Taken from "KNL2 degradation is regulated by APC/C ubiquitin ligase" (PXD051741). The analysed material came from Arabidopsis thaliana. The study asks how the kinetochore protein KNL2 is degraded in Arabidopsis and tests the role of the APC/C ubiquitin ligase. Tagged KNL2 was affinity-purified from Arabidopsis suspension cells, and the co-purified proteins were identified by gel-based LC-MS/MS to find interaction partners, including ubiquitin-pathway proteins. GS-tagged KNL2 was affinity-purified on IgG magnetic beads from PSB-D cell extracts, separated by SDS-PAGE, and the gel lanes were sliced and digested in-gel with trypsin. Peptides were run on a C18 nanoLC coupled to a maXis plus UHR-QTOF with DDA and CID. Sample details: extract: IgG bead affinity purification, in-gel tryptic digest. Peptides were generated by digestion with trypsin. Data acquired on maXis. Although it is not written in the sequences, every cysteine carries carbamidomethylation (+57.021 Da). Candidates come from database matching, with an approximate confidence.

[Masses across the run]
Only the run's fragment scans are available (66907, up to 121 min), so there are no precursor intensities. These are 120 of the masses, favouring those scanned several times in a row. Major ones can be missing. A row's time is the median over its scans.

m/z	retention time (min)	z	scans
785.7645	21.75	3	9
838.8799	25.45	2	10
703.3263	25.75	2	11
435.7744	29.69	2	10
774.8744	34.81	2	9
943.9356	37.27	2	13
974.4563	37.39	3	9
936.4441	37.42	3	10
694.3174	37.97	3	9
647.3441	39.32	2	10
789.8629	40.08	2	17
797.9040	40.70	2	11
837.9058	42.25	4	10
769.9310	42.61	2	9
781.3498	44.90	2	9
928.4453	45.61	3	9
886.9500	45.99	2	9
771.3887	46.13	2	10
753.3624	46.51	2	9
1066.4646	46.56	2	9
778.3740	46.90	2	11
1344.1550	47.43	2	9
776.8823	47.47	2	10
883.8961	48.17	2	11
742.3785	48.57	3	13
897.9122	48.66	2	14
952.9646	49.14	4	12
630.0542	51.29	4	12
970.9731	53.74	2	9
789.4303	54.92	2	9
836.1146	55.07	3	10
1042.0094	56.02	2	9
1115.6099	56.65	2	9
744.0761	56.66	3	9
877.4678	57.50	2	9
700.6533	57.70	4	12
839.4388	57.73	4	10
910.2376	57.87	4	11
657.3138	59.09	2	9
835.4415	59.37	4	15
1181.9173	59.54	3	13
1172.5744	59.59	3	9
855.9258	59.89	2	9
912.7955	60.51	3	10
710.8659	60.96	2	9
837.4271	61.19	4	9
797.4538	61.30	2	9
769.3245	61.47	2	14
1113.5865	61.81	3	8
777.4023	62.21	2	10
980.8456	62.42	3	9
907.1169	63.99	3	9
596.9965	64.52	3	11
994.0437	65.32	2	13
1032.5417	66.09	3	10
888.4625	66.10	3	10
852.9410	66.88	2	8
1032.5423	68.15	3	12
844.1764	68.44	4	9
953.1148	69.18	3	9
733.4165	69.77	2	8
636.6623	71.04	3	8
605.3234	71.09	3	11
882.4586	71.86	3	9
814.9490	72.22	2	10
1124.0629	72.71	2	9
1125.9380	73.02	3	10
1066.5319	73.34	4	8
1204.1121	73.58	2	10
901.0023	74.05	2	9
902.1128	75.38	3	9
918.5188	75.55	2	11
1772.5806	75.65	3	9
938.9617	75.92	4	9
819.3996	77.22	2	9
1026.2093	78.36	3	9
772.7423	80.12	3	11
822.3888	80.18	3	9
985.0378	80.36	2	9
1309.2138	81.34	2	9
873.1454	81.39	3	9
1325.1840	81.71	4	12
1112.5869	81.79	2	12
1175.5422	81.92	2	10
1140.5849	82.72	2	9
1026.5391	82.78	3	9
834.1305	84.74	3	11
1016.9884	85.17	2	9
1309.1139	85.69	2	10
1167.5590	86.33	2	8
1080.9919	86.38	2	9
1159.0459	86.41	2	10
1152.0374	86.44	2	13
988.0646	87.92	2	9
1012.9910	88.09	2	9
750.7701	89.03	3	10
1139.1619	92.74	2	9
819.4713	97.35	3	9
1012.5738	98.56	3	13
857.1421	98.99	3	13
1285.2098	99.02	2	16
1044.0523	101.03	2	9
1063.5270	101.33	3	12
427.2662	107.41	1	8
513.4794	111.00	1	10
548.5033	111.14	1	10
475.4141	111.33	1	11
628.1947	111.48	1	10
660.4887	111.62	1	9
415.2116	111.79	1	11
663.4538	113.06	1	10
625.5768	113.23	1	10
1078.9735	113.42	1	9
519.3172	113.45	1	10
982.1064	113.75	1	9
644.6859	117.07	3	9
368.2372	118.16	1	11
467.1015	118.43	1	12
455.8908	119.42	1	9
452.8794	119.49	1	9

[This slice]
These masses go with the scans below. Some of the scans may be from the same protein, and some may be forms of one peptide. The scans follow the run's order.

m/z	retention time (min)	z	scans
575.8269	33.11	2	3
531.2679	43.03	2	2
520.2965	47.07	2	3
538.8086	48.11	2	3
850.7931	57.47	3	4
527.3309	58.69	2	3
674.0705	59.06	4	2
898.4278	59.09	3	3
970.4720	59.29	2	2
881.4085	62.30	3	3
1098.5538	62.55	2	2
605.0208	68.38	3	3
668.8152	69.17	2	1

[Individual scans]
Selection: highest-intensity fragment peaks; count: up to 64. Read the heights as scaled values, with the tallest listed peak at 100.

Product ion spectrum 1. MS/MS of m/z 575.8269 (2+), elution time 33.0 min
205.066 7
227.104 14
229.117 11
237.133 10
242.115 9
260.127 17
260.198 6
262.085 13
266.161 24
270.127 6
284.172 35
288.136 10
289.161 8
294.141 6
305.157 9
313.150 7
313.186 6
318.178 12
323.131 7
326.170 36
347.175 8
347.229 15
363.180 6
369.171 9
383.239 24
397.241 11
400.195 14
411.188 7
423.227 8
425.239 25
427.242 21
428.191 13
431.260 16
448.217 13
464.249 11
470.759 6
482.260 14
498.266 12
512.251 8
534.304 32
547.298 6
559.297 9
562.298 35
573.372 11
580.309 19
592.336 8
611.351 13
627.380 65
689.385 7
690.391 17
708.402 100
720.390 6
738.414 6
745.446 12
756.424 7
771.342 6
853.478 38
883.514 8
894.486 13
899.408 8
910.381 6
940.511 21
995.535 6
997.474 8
Matched peaks:
318.178 → y3+ +GNK
431.260 → y4+ +L
627.380 → y6+ +PV
756.424 → y7+ +E
853.478 → y8+ +P
427.242 → y8++
940.511 → y9+ +S
470.759 → y9++
720.390 → b7+
738.414 → y7-H2O+
326.170 → internal EPV
411.188 → internal PSPE
423.227 → internal PEPV
Candidate: IPSPEPVLGNK
Confidence: 99%
Source protein: DNA-directed RNA polymerase III subunit RPC3 (AT9943_LOCUS13117, A0A7G2EWC9)

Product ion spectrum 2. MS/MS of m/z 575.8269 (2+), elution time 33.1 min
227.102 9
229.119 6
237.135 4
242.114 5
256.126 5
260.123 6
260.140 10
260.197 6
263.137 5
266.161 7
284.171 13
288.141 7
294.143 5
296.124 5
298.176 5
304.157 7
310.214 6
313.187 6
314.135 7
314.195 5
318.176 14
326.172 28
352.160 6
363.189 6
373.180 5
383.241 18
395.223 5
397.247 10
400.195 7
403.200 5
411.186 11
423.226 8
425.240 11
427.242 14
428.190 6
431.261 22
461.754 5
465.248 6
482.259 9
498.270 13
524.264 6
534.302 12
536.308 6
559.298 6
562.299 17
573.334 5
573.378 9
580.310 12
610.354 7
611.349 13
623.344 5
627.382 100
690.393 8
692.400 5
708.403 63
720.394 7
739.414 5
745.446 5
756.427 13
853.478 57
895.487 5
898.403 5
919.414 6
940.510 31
Same precursor as scan 1 and at about the same time. Shared peaks include that scan's b7+, y3+, y4+, y6+, y7+, y8+, y8++ and y9+.
Matched peaks:
318.176 → y3+ +GNK
431.261 → y4+ +L
627.382 → y6+ +PV
314.195 → y6++
756.427 → y7+ +E
853.478 → y8+ +P
427.242 → y8++
940.510 → y9+ +S
298.176 → b3+ +IPS
720.394 → b7+
610.354 → y6-NH3+
461.754 → y9-H2O++
692.400 → a7+
296.124 → internal SPE-H2O
310.214 → internal PVL
314.135 → internal SPE
326.172 → internal EPV
411.186 → internal PSPE
423.226 → internal PEPV
536.308 → internal PEPVL
Candidate: IPSPEPVLGNK
Confidence: 99%
Source protein: DNA-directed RNA polymerase III subunit RPC3 (AT9943_LOCUS13117, A0A7G2EWC9)

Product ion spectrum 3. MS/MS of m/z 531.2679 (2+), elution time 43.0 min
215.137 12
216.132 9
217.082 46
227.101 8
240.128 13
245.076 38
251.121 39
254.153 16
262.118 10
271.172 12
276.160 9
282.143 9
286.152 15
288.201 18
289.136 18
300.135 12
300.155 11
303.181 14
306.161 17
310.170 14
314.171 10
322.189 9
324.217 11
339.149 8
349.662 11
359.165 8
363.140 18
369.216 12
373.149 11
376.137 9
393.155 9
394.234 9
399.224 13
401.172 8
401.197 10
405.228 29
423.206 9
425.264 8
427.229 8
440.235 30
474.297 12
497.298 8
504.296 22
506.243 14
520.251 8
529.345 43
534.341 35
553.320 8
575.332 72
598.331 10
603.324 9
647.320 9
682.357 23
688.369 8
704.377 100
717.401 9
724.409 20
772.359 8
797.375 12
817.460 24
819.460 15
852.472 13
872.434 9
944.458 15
Matched peaks:
306.161 → y2+ +MR
405.228 → y3+ +V
504.296 → y4+ +V
575.332 → y5+ +A
704.377 → y6+ +E
817.460 → y7+ +I
245.076 → b2+ +DE
289.136 → y2-NH3+
217.082 → a2+
282.143 → internal EAV-H2O
300.155 → internal EAV
314.171 → internal IEA
399.224 → internal EAVV
Candidate: DEIEAVVMR
Confidence: 99%
Source protein: DNA-directed RNA polymerase III subunit RPC3 (AT9943_LOCUS13117, A0A7G2EWC9)

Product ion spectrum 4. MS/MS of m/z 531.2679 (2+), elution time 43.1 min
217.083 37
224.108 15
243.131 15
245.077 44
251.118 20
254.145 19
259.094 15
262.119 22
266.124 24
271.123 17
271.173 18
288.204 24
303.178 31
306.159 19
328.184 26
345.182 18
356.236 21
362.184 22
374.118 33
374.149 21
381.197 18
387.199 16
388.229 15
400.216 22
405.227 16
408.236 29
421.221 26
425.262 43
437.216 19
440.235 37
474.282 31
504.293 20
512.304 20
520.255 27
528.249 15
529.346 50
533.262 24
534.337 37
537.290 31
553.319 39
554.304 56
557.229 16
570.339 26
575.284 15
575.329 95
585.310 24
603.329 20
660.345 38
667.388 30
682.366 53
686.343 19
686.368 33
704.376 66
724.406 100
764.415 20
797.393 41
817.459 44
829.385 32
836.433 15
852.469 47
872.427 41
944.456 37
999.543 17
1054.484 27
Same precursor as scan 3 and at about the same time. The peaks in common include that scan's b2+, y2+, y3+, y4+, y5+, y6+ and y7+.
Matched peaks:
306.159 → y2+ +MR
405.227 → y3+ +V
504.293 → y4+ +V
575.329 → y5+ +A
704.376 → y6+ +E
817.459 → y7+ +I
245.077 → b2+ +DE
686.368 → y6-H2O+
217.083 → a2+
Candidate: DEIEAVVMR
Confidence: 99%
Source protein: DNA-directed RNA polymerase III subunit RPC3 (AT9943_LOCUS13117, A0A7G2EWC9)

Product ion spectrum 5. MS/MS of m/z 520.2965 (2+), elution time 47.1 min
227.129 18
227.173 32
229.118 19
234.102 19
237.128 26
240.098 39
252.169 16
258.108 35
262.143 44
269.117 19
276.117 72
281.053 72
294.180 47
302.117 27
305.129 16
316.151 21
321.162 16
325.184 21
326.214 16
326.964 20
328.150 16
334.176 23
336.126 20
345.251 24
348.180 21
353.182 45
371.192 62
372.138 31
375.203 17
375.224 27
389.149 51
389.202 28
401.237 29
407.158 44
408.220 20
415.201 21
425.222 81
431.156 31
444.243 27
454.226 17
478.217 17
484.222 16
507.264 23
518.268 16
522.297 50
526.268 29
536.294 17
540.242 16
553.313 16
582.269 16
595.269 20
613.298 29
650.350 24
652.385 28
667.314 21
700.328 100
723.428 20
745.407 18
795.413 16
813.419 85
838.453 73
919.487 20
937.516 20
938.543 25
Matched peaks:
294.180 → y2+ +FK
425.222 → y3+ +M
526.268 → y4+ +T
613.298 → y5+ +S
700.328 → y6+ +S
813.419 → y7+ +L
227.173 → b2+ +LL
795.413 → y7-H2O+
258.108 → internal SST-H2O
276.117 → internal SST
389.202 → internal LSST
401.237 → internal LLSS
407.158 → internal SSTM
Candidate: LLLSSTMFK
Confidence: 99%
Source protein: DNA-directed RNA polymerase III subunit RPC3 (AT9943_LOCUS13117, A0A7G2EWC9)

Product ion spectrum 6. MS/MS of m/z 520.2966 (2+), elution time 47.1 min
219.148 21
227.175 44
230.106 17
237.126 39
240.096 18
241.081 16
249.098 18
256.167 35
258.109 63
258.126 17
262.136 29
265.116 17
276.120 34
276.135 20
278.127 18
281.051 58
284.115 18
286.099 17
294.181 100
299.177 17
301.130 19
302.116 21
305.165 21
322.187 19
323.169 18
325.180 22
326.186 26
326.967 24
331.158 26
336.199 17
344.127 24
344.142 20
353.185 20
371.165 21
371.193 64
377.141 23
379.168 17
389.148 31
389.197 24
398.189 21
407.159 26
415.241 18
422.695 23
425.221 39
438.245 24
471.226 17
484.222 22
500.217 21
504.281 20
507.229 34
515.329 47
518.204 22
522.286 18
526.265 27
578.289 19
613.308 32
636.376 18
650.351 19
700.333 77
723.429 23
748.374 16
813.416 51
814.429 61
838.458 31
The same precursor as scan 5 and at about the same time. Shared peaks include that scan's b2+, y2+, y3+, y4+, y6+ and y7+.
Matched peaks:
294.181 → y2+ +FK
425.221 → y3+ +M
526.265 → y4+ +T
700.333 → y6+ +SS
813.416 → y7+ +L
227.175 → b2+ +LL
258.109 → internal SST-H2O
276.120 → internal SST
407.159 → internal SSTM
Candidate: LLLSSTMFK
Confidence: 99%
Source protein: DNA-directed RNA polymerase III subunit RPC3 (AT9943_LOCUS13117, A0A7G2EWC9)

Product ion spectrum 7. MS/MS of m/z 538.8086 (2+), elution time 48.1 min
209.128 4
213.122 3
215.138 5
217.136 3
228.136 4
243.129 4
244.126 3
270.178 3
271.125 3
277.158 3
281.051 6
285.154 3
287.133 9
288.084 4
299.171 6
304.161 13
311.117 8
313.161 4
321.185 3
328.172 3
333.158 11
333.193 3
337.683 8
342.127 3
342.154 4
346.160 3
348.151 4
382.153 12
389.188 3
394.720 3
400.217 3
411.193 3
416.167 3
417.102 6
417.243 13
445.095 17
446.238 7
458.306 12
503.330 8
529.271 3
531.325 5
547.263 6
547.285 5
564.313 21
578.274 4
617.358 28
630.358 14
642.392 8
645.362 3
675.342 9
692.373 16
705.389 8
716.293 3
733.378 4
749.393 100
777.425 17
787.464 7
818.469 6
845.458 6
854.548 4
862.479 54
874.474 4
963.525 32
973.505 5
Matched peaks:
304.161 → y2+ +ER
417.243 → y3+ +I
564.313 → y4+ +F
692.373 → y5+ +Q
749.393 → y6+ +G
862.479 → y7+ +L
963.525 → y8+ +T
215.138 → b2+ +LT
287.133 → y2-NH3+
400.217 → y3-NH3+
547.285 → y4-NH3+
675.342 → y5-NH3+
337.683 → y5-H2O++
845.458 → y7-NH3+
299.171 → internal LGQ
446.238 → internal LGQF
Candidate: LTLGQFIER
Confidence: 99%
Source protein: DNA-directed RNA polymerase III subunit RPC3 (AT9943_LOCUS13117, A0A7G2EWC9)

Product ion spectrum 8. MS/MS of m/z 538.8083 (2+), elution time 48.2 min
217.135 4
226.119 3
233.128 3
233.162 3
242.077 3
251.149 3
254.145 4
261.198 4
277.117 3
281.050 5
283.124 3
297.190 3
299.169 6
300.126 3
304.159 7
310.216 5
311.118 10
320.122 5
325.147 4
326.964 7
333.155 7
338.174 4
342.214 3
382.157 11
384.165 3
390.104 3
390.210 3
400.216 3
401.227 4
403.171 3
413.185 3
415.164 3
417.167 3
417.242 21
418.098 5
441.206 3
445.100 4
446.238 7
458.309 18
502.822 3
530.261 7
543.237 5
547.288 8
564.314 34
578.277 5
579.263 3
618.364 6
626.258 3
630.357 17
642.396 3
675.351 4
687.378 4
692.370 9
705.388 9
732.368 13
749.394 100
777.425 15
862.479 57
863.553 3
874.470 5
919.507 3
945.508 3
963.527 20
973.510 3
Same precursor as scan 7 and at about the same time. Shared peaks include scan 7's y2+, y3+, y4+, y5+, y6+, y7+ and y8+.
Matched peaks:
304.159 → y2+ +ER
417.242 → y3+ +I
564.314 → y4+ +F
692.370 → y5+ +Q
749.394 → y6+ +G
862.479 → y7+ +L
963.527 → y8+ +T
400.216 → y3-NH3+
547.288 → y4-NH3+
675.351 → y5-NH3+
338.174 → y5-NH3++
732.368 → y6-NH3+
945.508 → y8-H2O+
310.216 → b3-H2O+
299.169 → internal LGQ
333.155 → internal GQF
446.238 → internal LGQF
Candidate: LTLGQFIER
Confidence: 99%
Source protein: DNA-directed RNA polymerase III subunit RPC3 (AT9943_LOCUS13117, A0A7G2EWC9)

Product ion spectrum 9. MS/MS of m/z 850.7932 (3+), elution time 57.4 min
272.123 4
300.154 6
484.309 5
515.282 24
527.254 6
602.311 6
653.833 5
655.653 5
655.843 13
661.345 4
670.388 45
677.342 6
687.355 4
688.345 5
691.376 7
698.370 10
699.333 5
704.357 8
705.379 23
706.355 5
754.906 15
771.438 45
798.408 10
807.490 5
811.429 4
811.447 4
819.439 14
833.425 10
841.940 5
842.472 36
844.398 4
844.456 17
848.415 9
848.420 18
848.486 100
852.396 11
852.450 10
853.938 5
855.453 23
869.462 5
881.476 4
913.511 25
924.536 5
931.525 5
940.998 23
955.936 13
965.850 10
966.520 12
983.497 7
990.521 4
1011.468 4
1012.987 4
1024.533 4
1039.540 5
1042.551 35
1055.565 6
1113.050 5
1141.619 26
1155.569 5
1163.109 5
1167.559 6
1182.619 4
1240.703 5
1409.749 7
Matched peaks:
670.388 → y6+
771.438 → y7+ +T
842.472 → y8+ +A
913.511 → y9+ +A
1042.551 → y10+ +E
1141.619 → y11+ +V
1240.703 → y12+ +V
484.309 → b4+
811.447 → b7+ +PET
924.536 → b8+ +L
1182.619 → b10+ +EE
655.843 → b11++ +Q
1409.749 → b12+ +V
705.379 → b12++
754.906 → b13++ +V
819.439 → b14++ +E
940.998 → b17++ +AAT
1024.533 → y10-H2O+
881.476 → b16-H2O++
272.123 → internal EAA
300.154 → internal VEA
Candidate: ILKEPETLEEQVVEAATPVDAIR
Confidence: 99%
Source protein: DNA-directed RNA polymerase III subunit RPC3 (AT9943_LOCUS13117, A0A7G2EWC9)

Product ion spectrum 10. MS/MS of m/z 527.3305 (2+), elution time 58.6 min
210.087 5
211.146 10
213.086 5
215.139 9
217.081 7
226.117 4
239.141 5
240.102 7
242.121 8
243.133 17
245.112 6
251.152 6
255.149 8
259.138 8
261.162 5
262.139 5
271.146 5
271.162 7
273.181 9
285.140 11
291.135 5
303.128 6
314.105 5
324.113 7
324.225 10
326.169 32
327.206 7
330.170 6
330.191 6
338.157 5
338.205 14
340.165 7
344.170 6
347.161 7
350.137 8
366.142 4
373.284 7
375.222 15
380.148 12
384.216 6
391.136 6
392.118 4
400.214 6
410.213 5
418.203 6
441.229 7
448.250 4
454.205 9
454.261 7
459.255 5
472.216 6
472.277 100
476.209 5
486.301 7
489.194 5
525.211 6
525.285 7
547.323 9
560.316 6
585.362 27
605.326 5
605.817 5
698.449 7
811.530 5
Matched peaks:
262.139 → y2+ +DK
375.222 → y3+ +L
472.277 → y4+ +P
585.362 → y5+ +L
698.449 → y6+ +L
811.530 → y7+ +L
243.133 → b2+ +EL
245.112 → y2-NH3+
454.261 → y4-H2O+
338.205 → b3-H2O+
215.139 → a2+
326.169 → internal PLD
Candidate: ELLLLPLDK
Confidence: 99%
Source protein: DNA-directed RNA polymerase III subunit RPC3 (AT9943_LOCUS13117, A0A7G2EWC9)

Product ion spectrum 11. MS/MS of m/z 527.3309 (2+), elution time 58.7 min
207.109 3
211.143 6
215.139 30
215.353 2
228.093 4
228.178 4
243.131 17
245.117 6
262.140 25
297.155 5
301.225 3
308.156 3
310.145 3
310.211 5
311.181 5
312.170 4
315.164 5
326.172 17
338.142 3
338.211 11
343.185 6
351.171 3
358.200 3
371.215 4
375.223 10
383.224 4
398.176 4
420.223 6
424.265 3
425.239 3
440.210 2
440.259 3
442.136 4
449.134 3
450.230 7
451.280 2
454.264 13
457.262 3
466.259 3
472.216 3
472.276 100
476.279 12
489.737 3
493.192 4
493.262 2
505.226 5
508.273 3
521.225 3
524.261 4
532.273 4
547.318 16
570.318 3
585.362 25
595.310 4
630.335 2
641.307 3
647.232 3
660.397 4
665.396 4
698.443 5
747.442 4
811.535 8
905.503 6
Same precursor as scan 10 and at about the same time. The peaks in common include scan 10's b2+, y2+, y3+, y4+, y5+, y6+ and y7+.
Matched peaks:
262.140 → y2+ +DK
375.223 → y3+ +L
472.276 → y4+ +P
585.362 → y5+ +L
698.443 → y6+ +L
811.535 → y7+ +L
243.131 → b2+ +EL
245.117 → y2-NH3+
358.200 → y3-NH3+
454.264 → y4-H2O+
338.211 → b3-H2O+
215.139 → a2+
211.143 → internal LP
326.172 → internal PLD
Candidate: ELLLLPLDK
Confidence: 99%
Source protein: DNA-directed RNA polymerase III subunit RPC3 (AT9943_LOCUS13117, A0A7G2EWC9)

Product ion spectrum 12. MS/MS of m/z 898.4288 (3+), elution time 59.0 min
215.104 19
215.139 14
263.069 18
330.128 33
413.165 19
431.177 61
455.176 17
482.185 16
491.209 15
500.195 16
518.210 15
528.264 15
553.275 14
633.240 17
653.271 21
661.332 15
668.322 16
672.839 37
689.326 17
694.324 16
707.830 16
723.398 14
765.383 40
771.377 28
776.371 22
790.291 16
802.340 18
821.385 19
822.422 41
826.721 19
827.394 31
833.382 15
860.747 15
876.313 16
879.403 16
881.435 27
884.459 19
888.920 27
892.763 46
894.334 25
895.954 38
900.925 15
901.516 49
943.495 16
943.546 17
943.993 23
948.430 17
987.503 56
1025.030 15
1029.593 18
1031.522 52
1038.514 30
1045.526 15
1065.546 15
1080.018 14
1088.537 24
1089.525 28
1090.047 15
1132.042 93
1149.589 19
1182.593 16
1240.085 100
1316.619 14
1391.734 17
Matched peaks:
672.839 → y10++
822.422 → y12++ +IW
943.993 → y15++ +SGV
987.503 → y16++ +S
1088.537 → y18++ +DS
1132.042 → y19++ +S
1182.593 → y20++ +T
1240.085 → y21++ +D
215.104 → b2+ +DV
330.128 → b3+ +D
431.177 → b4+ +T
518.210 → b5+ +S
633.240 → b6+ +D
894.334 → b9+ +SSS
1080.018 → y18-NH3++
413.165 → b4-H2O+
500.195 → b5-H2O+
876.313 → b9-H2O+
892.763 → precursor-NH3+++
Candidate: DVDTSDSSSGVIWRPNFEEFIHR
Confidence: 90%
Source protein: DNA-directed RNA polymerase III subunit RPC3 (AT9943_LOCUS13117, A0A7G2EWC9)

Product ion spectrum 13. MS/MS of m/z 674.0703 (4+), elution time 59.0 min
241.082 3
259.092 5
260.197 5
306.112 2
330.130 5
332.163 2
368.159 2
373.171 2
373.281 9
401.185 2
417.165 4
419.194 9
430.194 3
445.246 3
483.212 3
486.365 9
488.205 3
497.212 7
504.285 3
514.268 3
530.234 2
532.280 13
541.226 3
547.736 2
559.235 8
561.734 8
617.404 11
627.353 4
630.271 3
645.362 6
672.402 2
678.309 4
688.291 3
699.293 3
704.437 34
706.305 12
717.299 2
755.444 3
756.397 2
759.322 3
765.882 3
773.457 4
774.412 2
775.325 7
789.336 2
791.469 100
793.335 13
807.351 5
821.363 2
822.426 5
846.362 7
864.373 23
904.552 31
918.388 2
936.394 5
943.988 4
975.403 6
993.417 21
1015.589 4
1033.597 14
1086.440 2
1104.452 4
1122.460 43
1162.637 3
Same neutral mass as scan 12, at another charge and at about the same time. Shared peaks include scan 12's b3+, y12++ and y15++.
Matched peaks:
765.882 → y11++
822.426 → y12++ +I
943.988 → y15++ +SGV
330.130 → b3+ +DVD
Candidate: DVDTSDSSSGVIWRPNFEEFIHR
Confidence: 60%
Source protein: DNA-directed RNA polymerase III subunit RPC3 (AT9943_LOCUS13117, A0A7G2EWC9), if the peptide is right

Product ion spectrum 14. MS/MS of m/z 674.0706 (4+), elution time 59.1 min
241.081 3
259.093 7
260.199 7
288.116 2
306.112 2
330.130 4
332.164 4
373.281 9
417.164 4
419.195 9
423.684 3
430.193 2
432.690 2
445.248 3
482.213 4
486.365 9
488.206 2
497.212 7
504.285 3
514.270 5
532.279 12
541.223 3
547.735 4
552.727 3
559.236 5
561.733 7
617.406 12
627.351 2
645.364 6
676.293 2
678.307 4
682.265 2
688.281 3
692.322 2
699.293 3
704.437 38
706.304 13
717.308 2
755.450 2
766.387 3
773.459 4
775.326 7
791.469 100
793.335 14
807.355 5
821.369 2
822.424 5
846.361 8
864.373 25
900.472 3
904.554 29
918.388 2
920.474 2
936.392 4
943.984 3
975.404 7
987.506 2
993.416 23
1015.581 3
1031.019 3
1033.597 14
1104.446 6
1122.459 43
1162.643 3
Same neutral mass as scan 12, at another charge and at about the same time. The peaks in common include scan 12's b3+, y12++, y15++ and y16++.
Matched peaks:
822.424 → y12++
900.472 → y14++ +GV
943.984 → y15++ +S
987.506 → y16++ +S
1031.019 → y17++ +S
330.130 → b3+ +DVD
Candidate: DVDTSDSSSGVIWRPNFEEFIHR
Confidence: 90%
Source protein: DNA-directed RNA polymerase III subunit RPC3 (AT9943_LOCUS13117, A0A7G2EWC9)

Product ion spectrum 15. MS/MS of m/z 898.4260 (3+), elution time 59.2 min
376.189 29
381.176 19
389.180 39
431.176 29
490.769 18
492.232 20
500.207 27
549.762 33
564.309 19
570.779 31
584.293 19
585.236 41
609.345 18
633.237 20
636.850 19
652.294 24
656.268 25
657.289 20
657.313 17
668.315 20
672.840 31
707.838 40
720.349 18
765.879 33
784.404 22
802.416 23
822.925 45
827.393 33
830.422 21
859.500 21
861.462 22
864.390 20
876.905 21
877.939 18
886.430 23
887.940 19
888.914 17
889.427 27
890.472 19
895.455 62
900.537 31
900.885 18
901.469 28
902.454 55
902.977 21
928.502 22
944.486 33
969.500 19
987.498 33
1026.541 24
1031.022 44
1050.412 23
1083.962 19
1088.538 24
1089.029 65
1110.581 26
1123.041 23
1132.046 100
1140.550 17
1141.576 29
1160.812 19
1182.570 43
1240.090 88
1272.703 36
The same precursor as scan 12 and at about the same time. Recurring here: scan 12's b4+, b6+, y10++, y16++, y18++, y19++, y20++ and y21++.
Matched peaks:
830.422 → y6+
672.840 → y10++
765.879 → y11++ +W
987.498 → y16++
1031.022 → y17++ +S
1088.538 → y18++ +D
1132.046 → y19++ +S
1182.570 → y20++ +T
1240.090 → y21++ +D
431.176 → b4+
633.237 → b6+ +SD
1050.412 → b11+
1123.041 → y19-H2O++
500.207 → b5-H2O+
Candidate: DVDTSDSSSGVIWRPNFEEFIHR
Confidence: 90%
Source protein: DNA-directed RNA polymerase III subunit RPC3 (AT9943_LOCUS13117, A0A7G2EWC9)

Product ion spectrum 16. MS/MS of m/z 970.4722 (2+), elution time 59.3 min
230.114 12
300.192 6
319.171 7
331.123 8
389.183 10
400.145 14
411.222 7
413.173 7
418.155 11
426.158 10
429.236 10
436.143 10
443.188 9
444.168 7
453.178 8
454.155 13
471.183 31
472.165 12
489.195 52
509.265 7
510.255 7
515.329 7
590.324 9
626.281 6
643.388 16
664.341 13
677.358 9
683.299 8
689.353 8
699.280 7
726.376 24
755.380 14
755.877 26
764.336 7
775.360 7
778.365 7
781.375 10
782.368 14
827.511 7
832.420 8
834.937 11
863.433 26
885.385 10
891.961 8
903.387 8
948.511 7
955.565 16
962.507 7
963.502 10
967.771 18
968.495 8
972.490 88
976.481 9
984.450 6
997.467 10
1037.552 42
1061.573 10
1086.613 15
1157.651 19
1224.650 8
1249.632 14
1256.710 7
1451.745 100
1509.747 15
Matched peaks:
1037.552 → y9+
1451.745 → y13+
726.376 → y13++
331.123 → b3+ +TDN
418.155 → b4+ +S
489.195 → b5+ +A
903.387 → b9+
963.502 → y8-NH3+
400.145 → b4-H2O+
471.183 → b5-H2O+
472.165 → b5-NH3+
699.280 → b7-H2O+
885.385 → b9-H2O+
Candidate: TDNSAPMSVGSIYEEVIK
Confidence: 60%
Source protein: DNA-directed RNA polymerase III subunit RPC3 (AT9943_LOCUS13117, A0A7G2EWC9), if the peptide is right

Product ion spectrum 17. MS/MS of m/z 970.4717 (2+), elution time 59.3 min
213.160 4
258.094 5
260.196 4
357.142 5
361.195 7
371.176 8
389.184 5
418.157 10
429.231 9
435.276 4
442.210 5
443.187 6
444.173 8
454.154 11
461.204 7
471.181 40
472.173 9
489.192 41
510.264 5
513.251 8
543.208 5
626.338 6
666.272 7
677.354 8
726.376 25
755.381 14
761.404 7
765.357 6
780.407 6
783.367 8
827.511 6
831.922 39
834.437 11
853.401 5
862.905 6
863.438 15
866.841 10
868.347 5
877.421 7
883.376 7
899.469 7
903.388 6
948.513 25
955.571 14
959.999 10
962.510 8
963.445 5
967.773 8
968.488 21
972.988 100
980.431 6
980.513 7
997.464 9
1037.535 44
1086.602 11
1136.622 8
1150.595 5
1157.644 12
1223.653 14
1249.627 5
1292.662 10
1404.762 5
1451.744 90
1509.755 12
Matched peaks:
260.196 → y2+ +IK
780.407 → y6+
1136.622 → y10+
1223.653 → y11+ +S
1451.744 → y13+ +PM
726.376 → y13++
418.157 → b4+
489.192 → b5+ +A
903.388 → b9+
962.510 → y8-H2O+
471.181 → b5-H2O+
472.173 → b5-NH3+
Candidate: TDNSAPMSVGSIYEEVIK
Confidence: 90%
Source protein: DNA-directed RNA polymerase III subunit RPC3 (AT9943_LOCUS13117, A0A7G2EWC9)

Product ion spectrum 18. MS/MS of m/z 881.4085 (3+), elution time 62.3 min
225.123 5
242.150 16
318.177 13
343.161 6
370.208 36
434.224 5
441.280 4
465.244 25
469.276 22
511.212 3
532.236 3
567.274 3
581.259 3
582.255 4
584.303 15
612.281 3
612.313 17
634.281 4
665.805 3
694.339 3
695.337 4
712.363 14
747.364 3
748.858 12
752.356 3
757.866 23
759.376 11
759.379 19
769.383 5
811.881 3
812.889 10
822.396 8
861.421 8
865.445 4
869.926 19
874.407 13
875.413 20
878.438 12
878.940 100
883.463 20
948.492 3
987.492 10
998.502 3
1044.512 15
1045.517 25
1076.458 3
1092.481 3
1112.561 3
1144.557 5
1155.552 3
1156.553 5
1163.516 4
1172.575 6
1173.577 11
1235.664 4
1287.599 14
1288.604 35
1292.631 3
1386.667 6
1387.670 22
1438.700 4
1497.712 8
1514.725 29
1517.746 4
Matched peaks:
434.224 → y4+
1092.481 → y10+
1163.516 → y11+ +A
582.255 → y11++
875.413 → precursor-H2O+++
Candidate: FPLIFEEDSNSSLADDNSNITEGK
Confidence: 60%
Source protein: DNA-directed RNA polymerase III subunit RPC3 (AT9943_LOCUS13117, A0A7G2EWC9), if the peptide is right

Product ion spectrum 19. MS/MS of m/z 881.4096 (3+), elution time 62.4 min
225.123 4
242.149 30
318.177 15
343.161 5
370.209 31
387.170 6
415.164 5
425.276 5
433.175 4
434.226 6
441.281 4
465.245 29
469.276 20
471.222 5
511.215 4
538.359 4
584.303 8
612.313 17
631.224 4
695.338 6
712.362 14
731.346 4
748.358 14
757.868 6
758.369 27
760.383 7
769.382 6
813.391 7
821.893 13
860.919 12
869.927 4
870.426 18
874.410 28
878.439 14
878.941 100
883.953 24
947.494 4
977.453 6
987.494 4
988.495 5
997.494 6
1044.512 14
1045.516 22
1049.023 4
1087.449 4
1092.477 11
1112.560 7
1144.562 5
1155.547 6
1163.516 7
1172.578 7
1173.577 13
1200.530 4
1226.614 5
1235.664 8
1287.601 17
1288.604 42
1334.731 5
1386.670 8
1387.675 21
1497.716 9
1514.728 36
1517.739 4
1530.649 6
Matched peaks:
434.226 → y4+
977.453 → y9+
1092.477 → y10+ +D
1163.516 → y11+ +A
731.346 → y7-NH3+
Candidate: FPLIFEEDSNSSLADDNSNITEGK
Confidence: 60%
Source protein: DNA-directed RNA polymerase III subunit RPC3 (AT9943_LOCUS13117, A0A7G2EWC9), if the peptide is right

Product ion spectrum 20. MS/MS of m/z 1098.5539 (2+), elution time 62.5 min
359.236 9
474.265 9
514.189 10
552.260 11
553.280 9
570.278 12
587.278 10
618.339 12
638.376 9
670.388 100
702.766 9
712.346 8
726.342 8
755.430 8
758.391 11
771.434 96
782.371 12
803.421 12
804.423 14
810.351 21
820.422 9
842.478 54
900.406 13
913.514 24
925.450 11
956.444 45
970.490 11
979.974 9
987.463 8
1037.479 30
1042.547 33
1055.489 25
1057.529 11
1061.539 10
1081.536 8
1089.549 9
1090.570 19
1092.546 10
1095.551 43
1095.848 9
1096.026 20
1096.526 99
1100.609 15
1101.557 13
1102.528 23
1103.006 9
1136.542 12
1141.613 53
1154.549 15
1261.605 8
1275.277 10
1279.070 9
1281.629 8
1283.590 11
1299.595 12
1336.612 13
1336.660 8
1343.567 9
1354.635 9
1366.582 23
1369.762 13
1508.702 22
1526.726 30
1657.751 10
Relative to scan 9, this peptide measures about 354.26 Da lighter. Shared peaks include that scan's y6+, y7+, y8+, y9+, y10+ and y11+. Moved by the same mass: scan 9's b8+ to 570.278 (b5+ here), b12+ to 1055.489 (b9+ here).
Matched peaks:
359.236 → y3+ +AIR
474.265 → y4+ +D
670.388 → y6+ +PV
771.434 → y7+ +T
842.478 → y8+ +A
913.514 → y9+ +A
1042.547 → y10+ +E
1141.613 → y11+ +V
570.278 → b5+
1055.489 → b9+
1154.549 → b10+ +V
1283.590 → b11+ +E
1354.635 → b12+ +A
1526.726 → b14+ +AT
552.260 → b5-H2O+
810.351 → b7-H2O+
1037.479 → b9-H2O+
1136.542 → b10-H2O+
1336.612 → b12-H2O+
1508.702 → b14-H2O+
1089.549 → precursor-H2O++
Candidate: EPETLEEQVVEAATPVDAIR
Confidence: 90%
Source protein: DNA-directed RNA polymerase III subunit RPC3 (AT9943_LOCUS13117, A0A7G2EWC9)

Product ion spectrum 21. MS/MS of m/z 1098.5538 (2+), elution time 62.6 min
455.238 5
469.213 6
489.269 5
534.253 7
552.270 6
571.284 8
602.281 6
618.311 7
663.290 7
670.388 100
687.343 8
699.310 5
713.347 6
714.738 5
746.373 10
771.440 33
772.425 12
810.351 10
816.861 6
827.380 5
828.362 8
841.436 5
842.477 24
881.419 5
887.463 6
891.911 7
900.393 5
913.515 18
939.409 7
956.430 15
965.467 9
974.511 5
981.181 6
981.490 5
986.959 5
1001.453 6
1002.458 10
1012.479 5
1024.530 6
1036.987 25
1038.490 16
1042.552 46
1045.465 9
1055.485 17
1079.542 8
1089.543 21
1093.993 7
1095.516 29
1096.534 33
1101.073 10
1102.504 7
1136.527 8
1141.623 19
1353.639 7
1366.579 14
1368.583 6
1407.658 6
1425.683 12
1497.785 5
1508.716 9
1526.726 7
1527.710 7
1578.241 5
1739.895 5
Same precursor as scan 20 and at about the same time. The peaks in common include that scan's b9+, b14+, y6+, y7+, y8+, y9+, y10+ and y11+.
Matched peaks:
670.388 → y6+
771.440 → y7+ +T
842.477 → y8+ +A
913.515 → y9+ +A
1042.552 → y10+ +E
1141.623 → y11+ +V
1497.785 → y14+ +EQV
1739.895 → y16+ +LE
699.310 → b6+
828.362 → b7+ +E
956.430 → b8+ +Q
1055.485 → b9+ +V
1425.683 → b13+
1526.726 → b14+ +T
1024.530 → y10-H2O+
552.270 → b5-H2O+
810.351 → b7-H2O+
939.409 → b8-NH3+
1136.527 → b10-H2O+
1407.658 → b13-H2O+
1508.716 → b14-H2O+
1089.543 → precursor-H2O++
Candidate: EPETLEEQVVEAATPVDAIR
Confidence: 99%
Source protein: DNA-directed RNA polymerase III subunit RPC3 (AT9943_LOCUS13117, A0A7G2EWC9)

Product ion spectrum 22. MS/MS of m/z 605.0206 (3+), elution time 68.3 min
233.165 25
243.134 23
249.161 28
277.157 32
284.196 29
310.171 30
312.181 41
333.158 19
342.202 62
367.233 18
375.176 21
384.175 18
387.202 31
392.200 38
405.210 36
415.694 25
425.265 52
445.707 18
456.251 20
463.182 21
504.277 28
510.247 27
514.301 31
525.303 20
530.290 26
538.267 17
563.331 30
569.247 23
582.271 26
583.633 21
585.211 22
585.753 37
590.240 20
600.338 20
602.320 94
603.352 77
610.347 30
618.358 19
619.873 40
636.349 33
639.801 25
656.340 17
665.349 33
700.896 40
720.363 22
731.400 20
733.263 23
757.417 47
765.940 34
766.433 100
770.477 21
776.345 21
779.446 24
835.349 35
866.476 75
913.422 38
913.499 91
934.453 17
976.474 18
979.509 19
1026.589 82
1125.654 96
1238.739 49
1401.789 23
Matched peaks:
312.181 → y2+ +HR
425.265 → y3+ +L
766.433 → y6+ +NNI
913.499 → y7+ +F
1026.589 → y8+ +L
1125.654 → y9+ +V
563.331 → y9++
1238.739 → y10+ +I
619.873 → y10++
1401.789 → y11+ +Y
284.196 → b3+ +AIV
Candidate: AIVQYIVLFNNILHR
Confidence: 99%
Source protein: DNA-directed RNA polymerase III subunit RPC3 (AT9943_LOCUS13117, A0A7G2EWC9)

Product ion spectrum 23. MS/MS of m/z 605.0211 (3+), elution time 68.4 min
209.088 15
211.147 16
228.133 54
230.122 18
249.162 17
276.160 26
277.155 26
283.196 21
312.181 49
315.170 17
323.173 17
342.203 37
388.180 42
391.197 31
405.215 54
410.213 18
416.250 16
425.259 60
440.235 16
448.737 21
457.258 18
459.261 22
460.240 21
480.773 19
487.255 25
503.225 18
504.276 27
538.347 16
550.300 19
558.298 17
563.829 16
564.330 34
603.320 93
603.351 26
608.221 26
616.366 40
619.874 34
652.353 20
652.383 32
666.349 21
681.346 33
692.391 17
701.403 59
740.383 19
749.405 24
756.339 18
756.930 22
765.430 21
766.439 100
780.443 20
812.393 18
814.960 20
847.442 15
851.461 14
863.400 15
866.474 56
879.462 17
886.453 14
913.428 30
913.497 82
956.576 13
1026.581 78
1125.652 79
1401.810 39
Same precursor as scan 22 and at about the same time. Recurring here: scan 22's y2+, y3+, y6+, y7+, y8+, y9+, y10++ and y11+.
Matched peaks:
312.181 → y2+ +HR
425.259 → y3+ +L
538.347 → y4+ +I
652.383 → y5+ +N
766.439 → y6+ +N
913.497 → y7+ +F
457.258 → y7++
1026.581 → y8+ +L
1125.652 → y9+ +V
619.874 → y10++ +I
1401.810 → y11+ +Y
701.403 → y11++
765.430 → y12++ +Q
814.960 → y13++ +V
749.405 → y6-NH3+
448.737 → y7-NH3++
756.930 → y12-NH3++
558.298 → b5-NH3+
391.197 → internal VQY
405.215 → internal QYI
Candidate: AIVQYIVLFNNILHR
Confidence: 99%
Source protein: DNA-directed RNA polymerase III subunit RPC3 (AT9943_LOCUS13117, A0A7G2EWC9)

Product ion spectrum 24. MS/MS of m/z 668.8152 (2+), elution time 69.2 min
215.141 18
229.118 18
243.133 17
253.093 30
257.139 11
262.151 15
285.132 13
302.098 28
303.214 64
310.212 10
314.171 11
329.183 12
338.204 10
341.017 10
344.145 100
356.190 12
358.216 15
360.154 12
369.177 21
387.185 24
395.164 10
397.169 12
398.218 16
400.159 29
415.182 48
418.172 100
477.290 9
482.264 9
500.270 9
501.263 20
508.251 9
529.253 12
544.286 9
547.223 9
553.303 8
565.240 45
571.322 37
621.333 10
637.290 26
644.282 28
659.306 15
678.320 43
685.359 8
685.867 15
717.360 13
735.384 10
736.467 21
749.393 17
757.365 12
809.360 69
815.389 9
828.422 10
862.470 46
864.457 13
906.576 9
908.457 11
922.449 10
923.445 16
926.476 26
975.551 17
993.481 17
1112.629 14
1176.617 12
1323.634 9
Matched peaks:
418.172 → y3+ +HDF
565.240 → y4+ +F
678.320 → y5+ +L
809.360 → y6+ +M
922.449 → y7+ +I
993.481 → y8+ +A
229.118 → b2+ +LD
344.145 → b3+ +D
415.182 → b4+ +A
659.306 → b6+ +IM
400.159 → y3-H2O+
397.169 → b4-H2O+
387.185 → a4+
302.098 → internal DDA
358.216 → internal IML
398.218 → internal LFH
Candidate: LDDAIMLFHDF
Confidence: 99%
Source protein: DNA-directed RNA polymerase III subunit RPC3 (AT9943_LOCUS13117, A0A7G2EWC9)

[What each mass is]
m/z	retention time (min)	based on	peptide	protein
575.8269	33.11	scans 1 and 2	IPSPEPVLGNK	DNA-directed RNA polymerase III subunit RPC3 (A0A7G2EWC9)
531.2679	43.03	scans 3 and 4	DEIEAVVMR	DNA-directed RNA polymerase III subunit RPC3 (A0A7G2EWC9)
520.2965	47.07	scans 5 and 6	LLLSSTMFK	DNA-directed RNA polymerase III subunit RPC3 (A0A7G2EWC9)
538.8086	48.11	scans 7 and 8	LTLGQFIER	DNA-directed RNA polymerase III subunit RPC3 (A0A7G2EWC9)
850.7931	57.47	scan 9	ILKEPETLEEQVVEAATPVDAIR	DNA-directed RNA polymerase III subunit RPC3 (A0A7G2EWC9)
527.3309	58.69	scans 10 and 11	ELLLLPLDK	DNA-directed RNA polymerase III subunit RPC3 (A0A7G2EWC9)
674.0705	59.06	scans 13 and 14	DVDTSDSSSGVIWRPNFEEFIHR	DNA-directed RNA polymerase III subunit RPC3 (A0A7G2EWC9)
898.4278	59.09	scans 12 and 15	DVDTSDSSSGVIWRPNFEEFIHR	DNA-directed RNA polymerase III subunit RPC3 (A0A7G2EWC9)
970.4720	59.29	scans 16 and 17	TDNSAPMSVGSIYEEVIK	DNA-directed RNA polymerase III subunit RPC3 (A0A7G2EWC9)
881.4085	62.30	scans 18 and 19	FPLIFEEDSNSSLADDNSNITEGK (uncertain)	DNA-directed RNA polymerase III subunit RPC3 (A0A7G2EWC9), if the peptide is right
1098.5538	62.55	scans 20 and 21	EPETLEEQVVEAATPVDAIR	DNA-directed RNA polymerase III subunit RPC3 (A0A7G2EWC9)
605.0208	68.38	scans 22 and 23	AIVQYIVLFNNILHR	DNA-directed RNA polymerase III subunit RPC3 (A0A7G2EWC9)
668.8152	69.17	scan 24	LDDAIMLFHDF	DNA-directed RNA polymerase III subunit RPC3 (A0A7G2EWC9)

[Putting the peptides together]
- Scans 1, 2, 3, 4, 5, 6, 7, 8, 9, 10, 11, 12, 14, 15, 17, 20, 21, 22, 23 and 24: 11 peptides of DNA-directed RNA polymerase III subunit RPC3 (AT9943_LOCUS13117, A0A7G2EWC9). These scans cover residues 82-96, 127-135, 164-174, 189-211, 240-262, 300-317, 368-376, 479-487 and 504-523 of its 523 residues. Scans 13, 16, 18 and 19 may belong here too.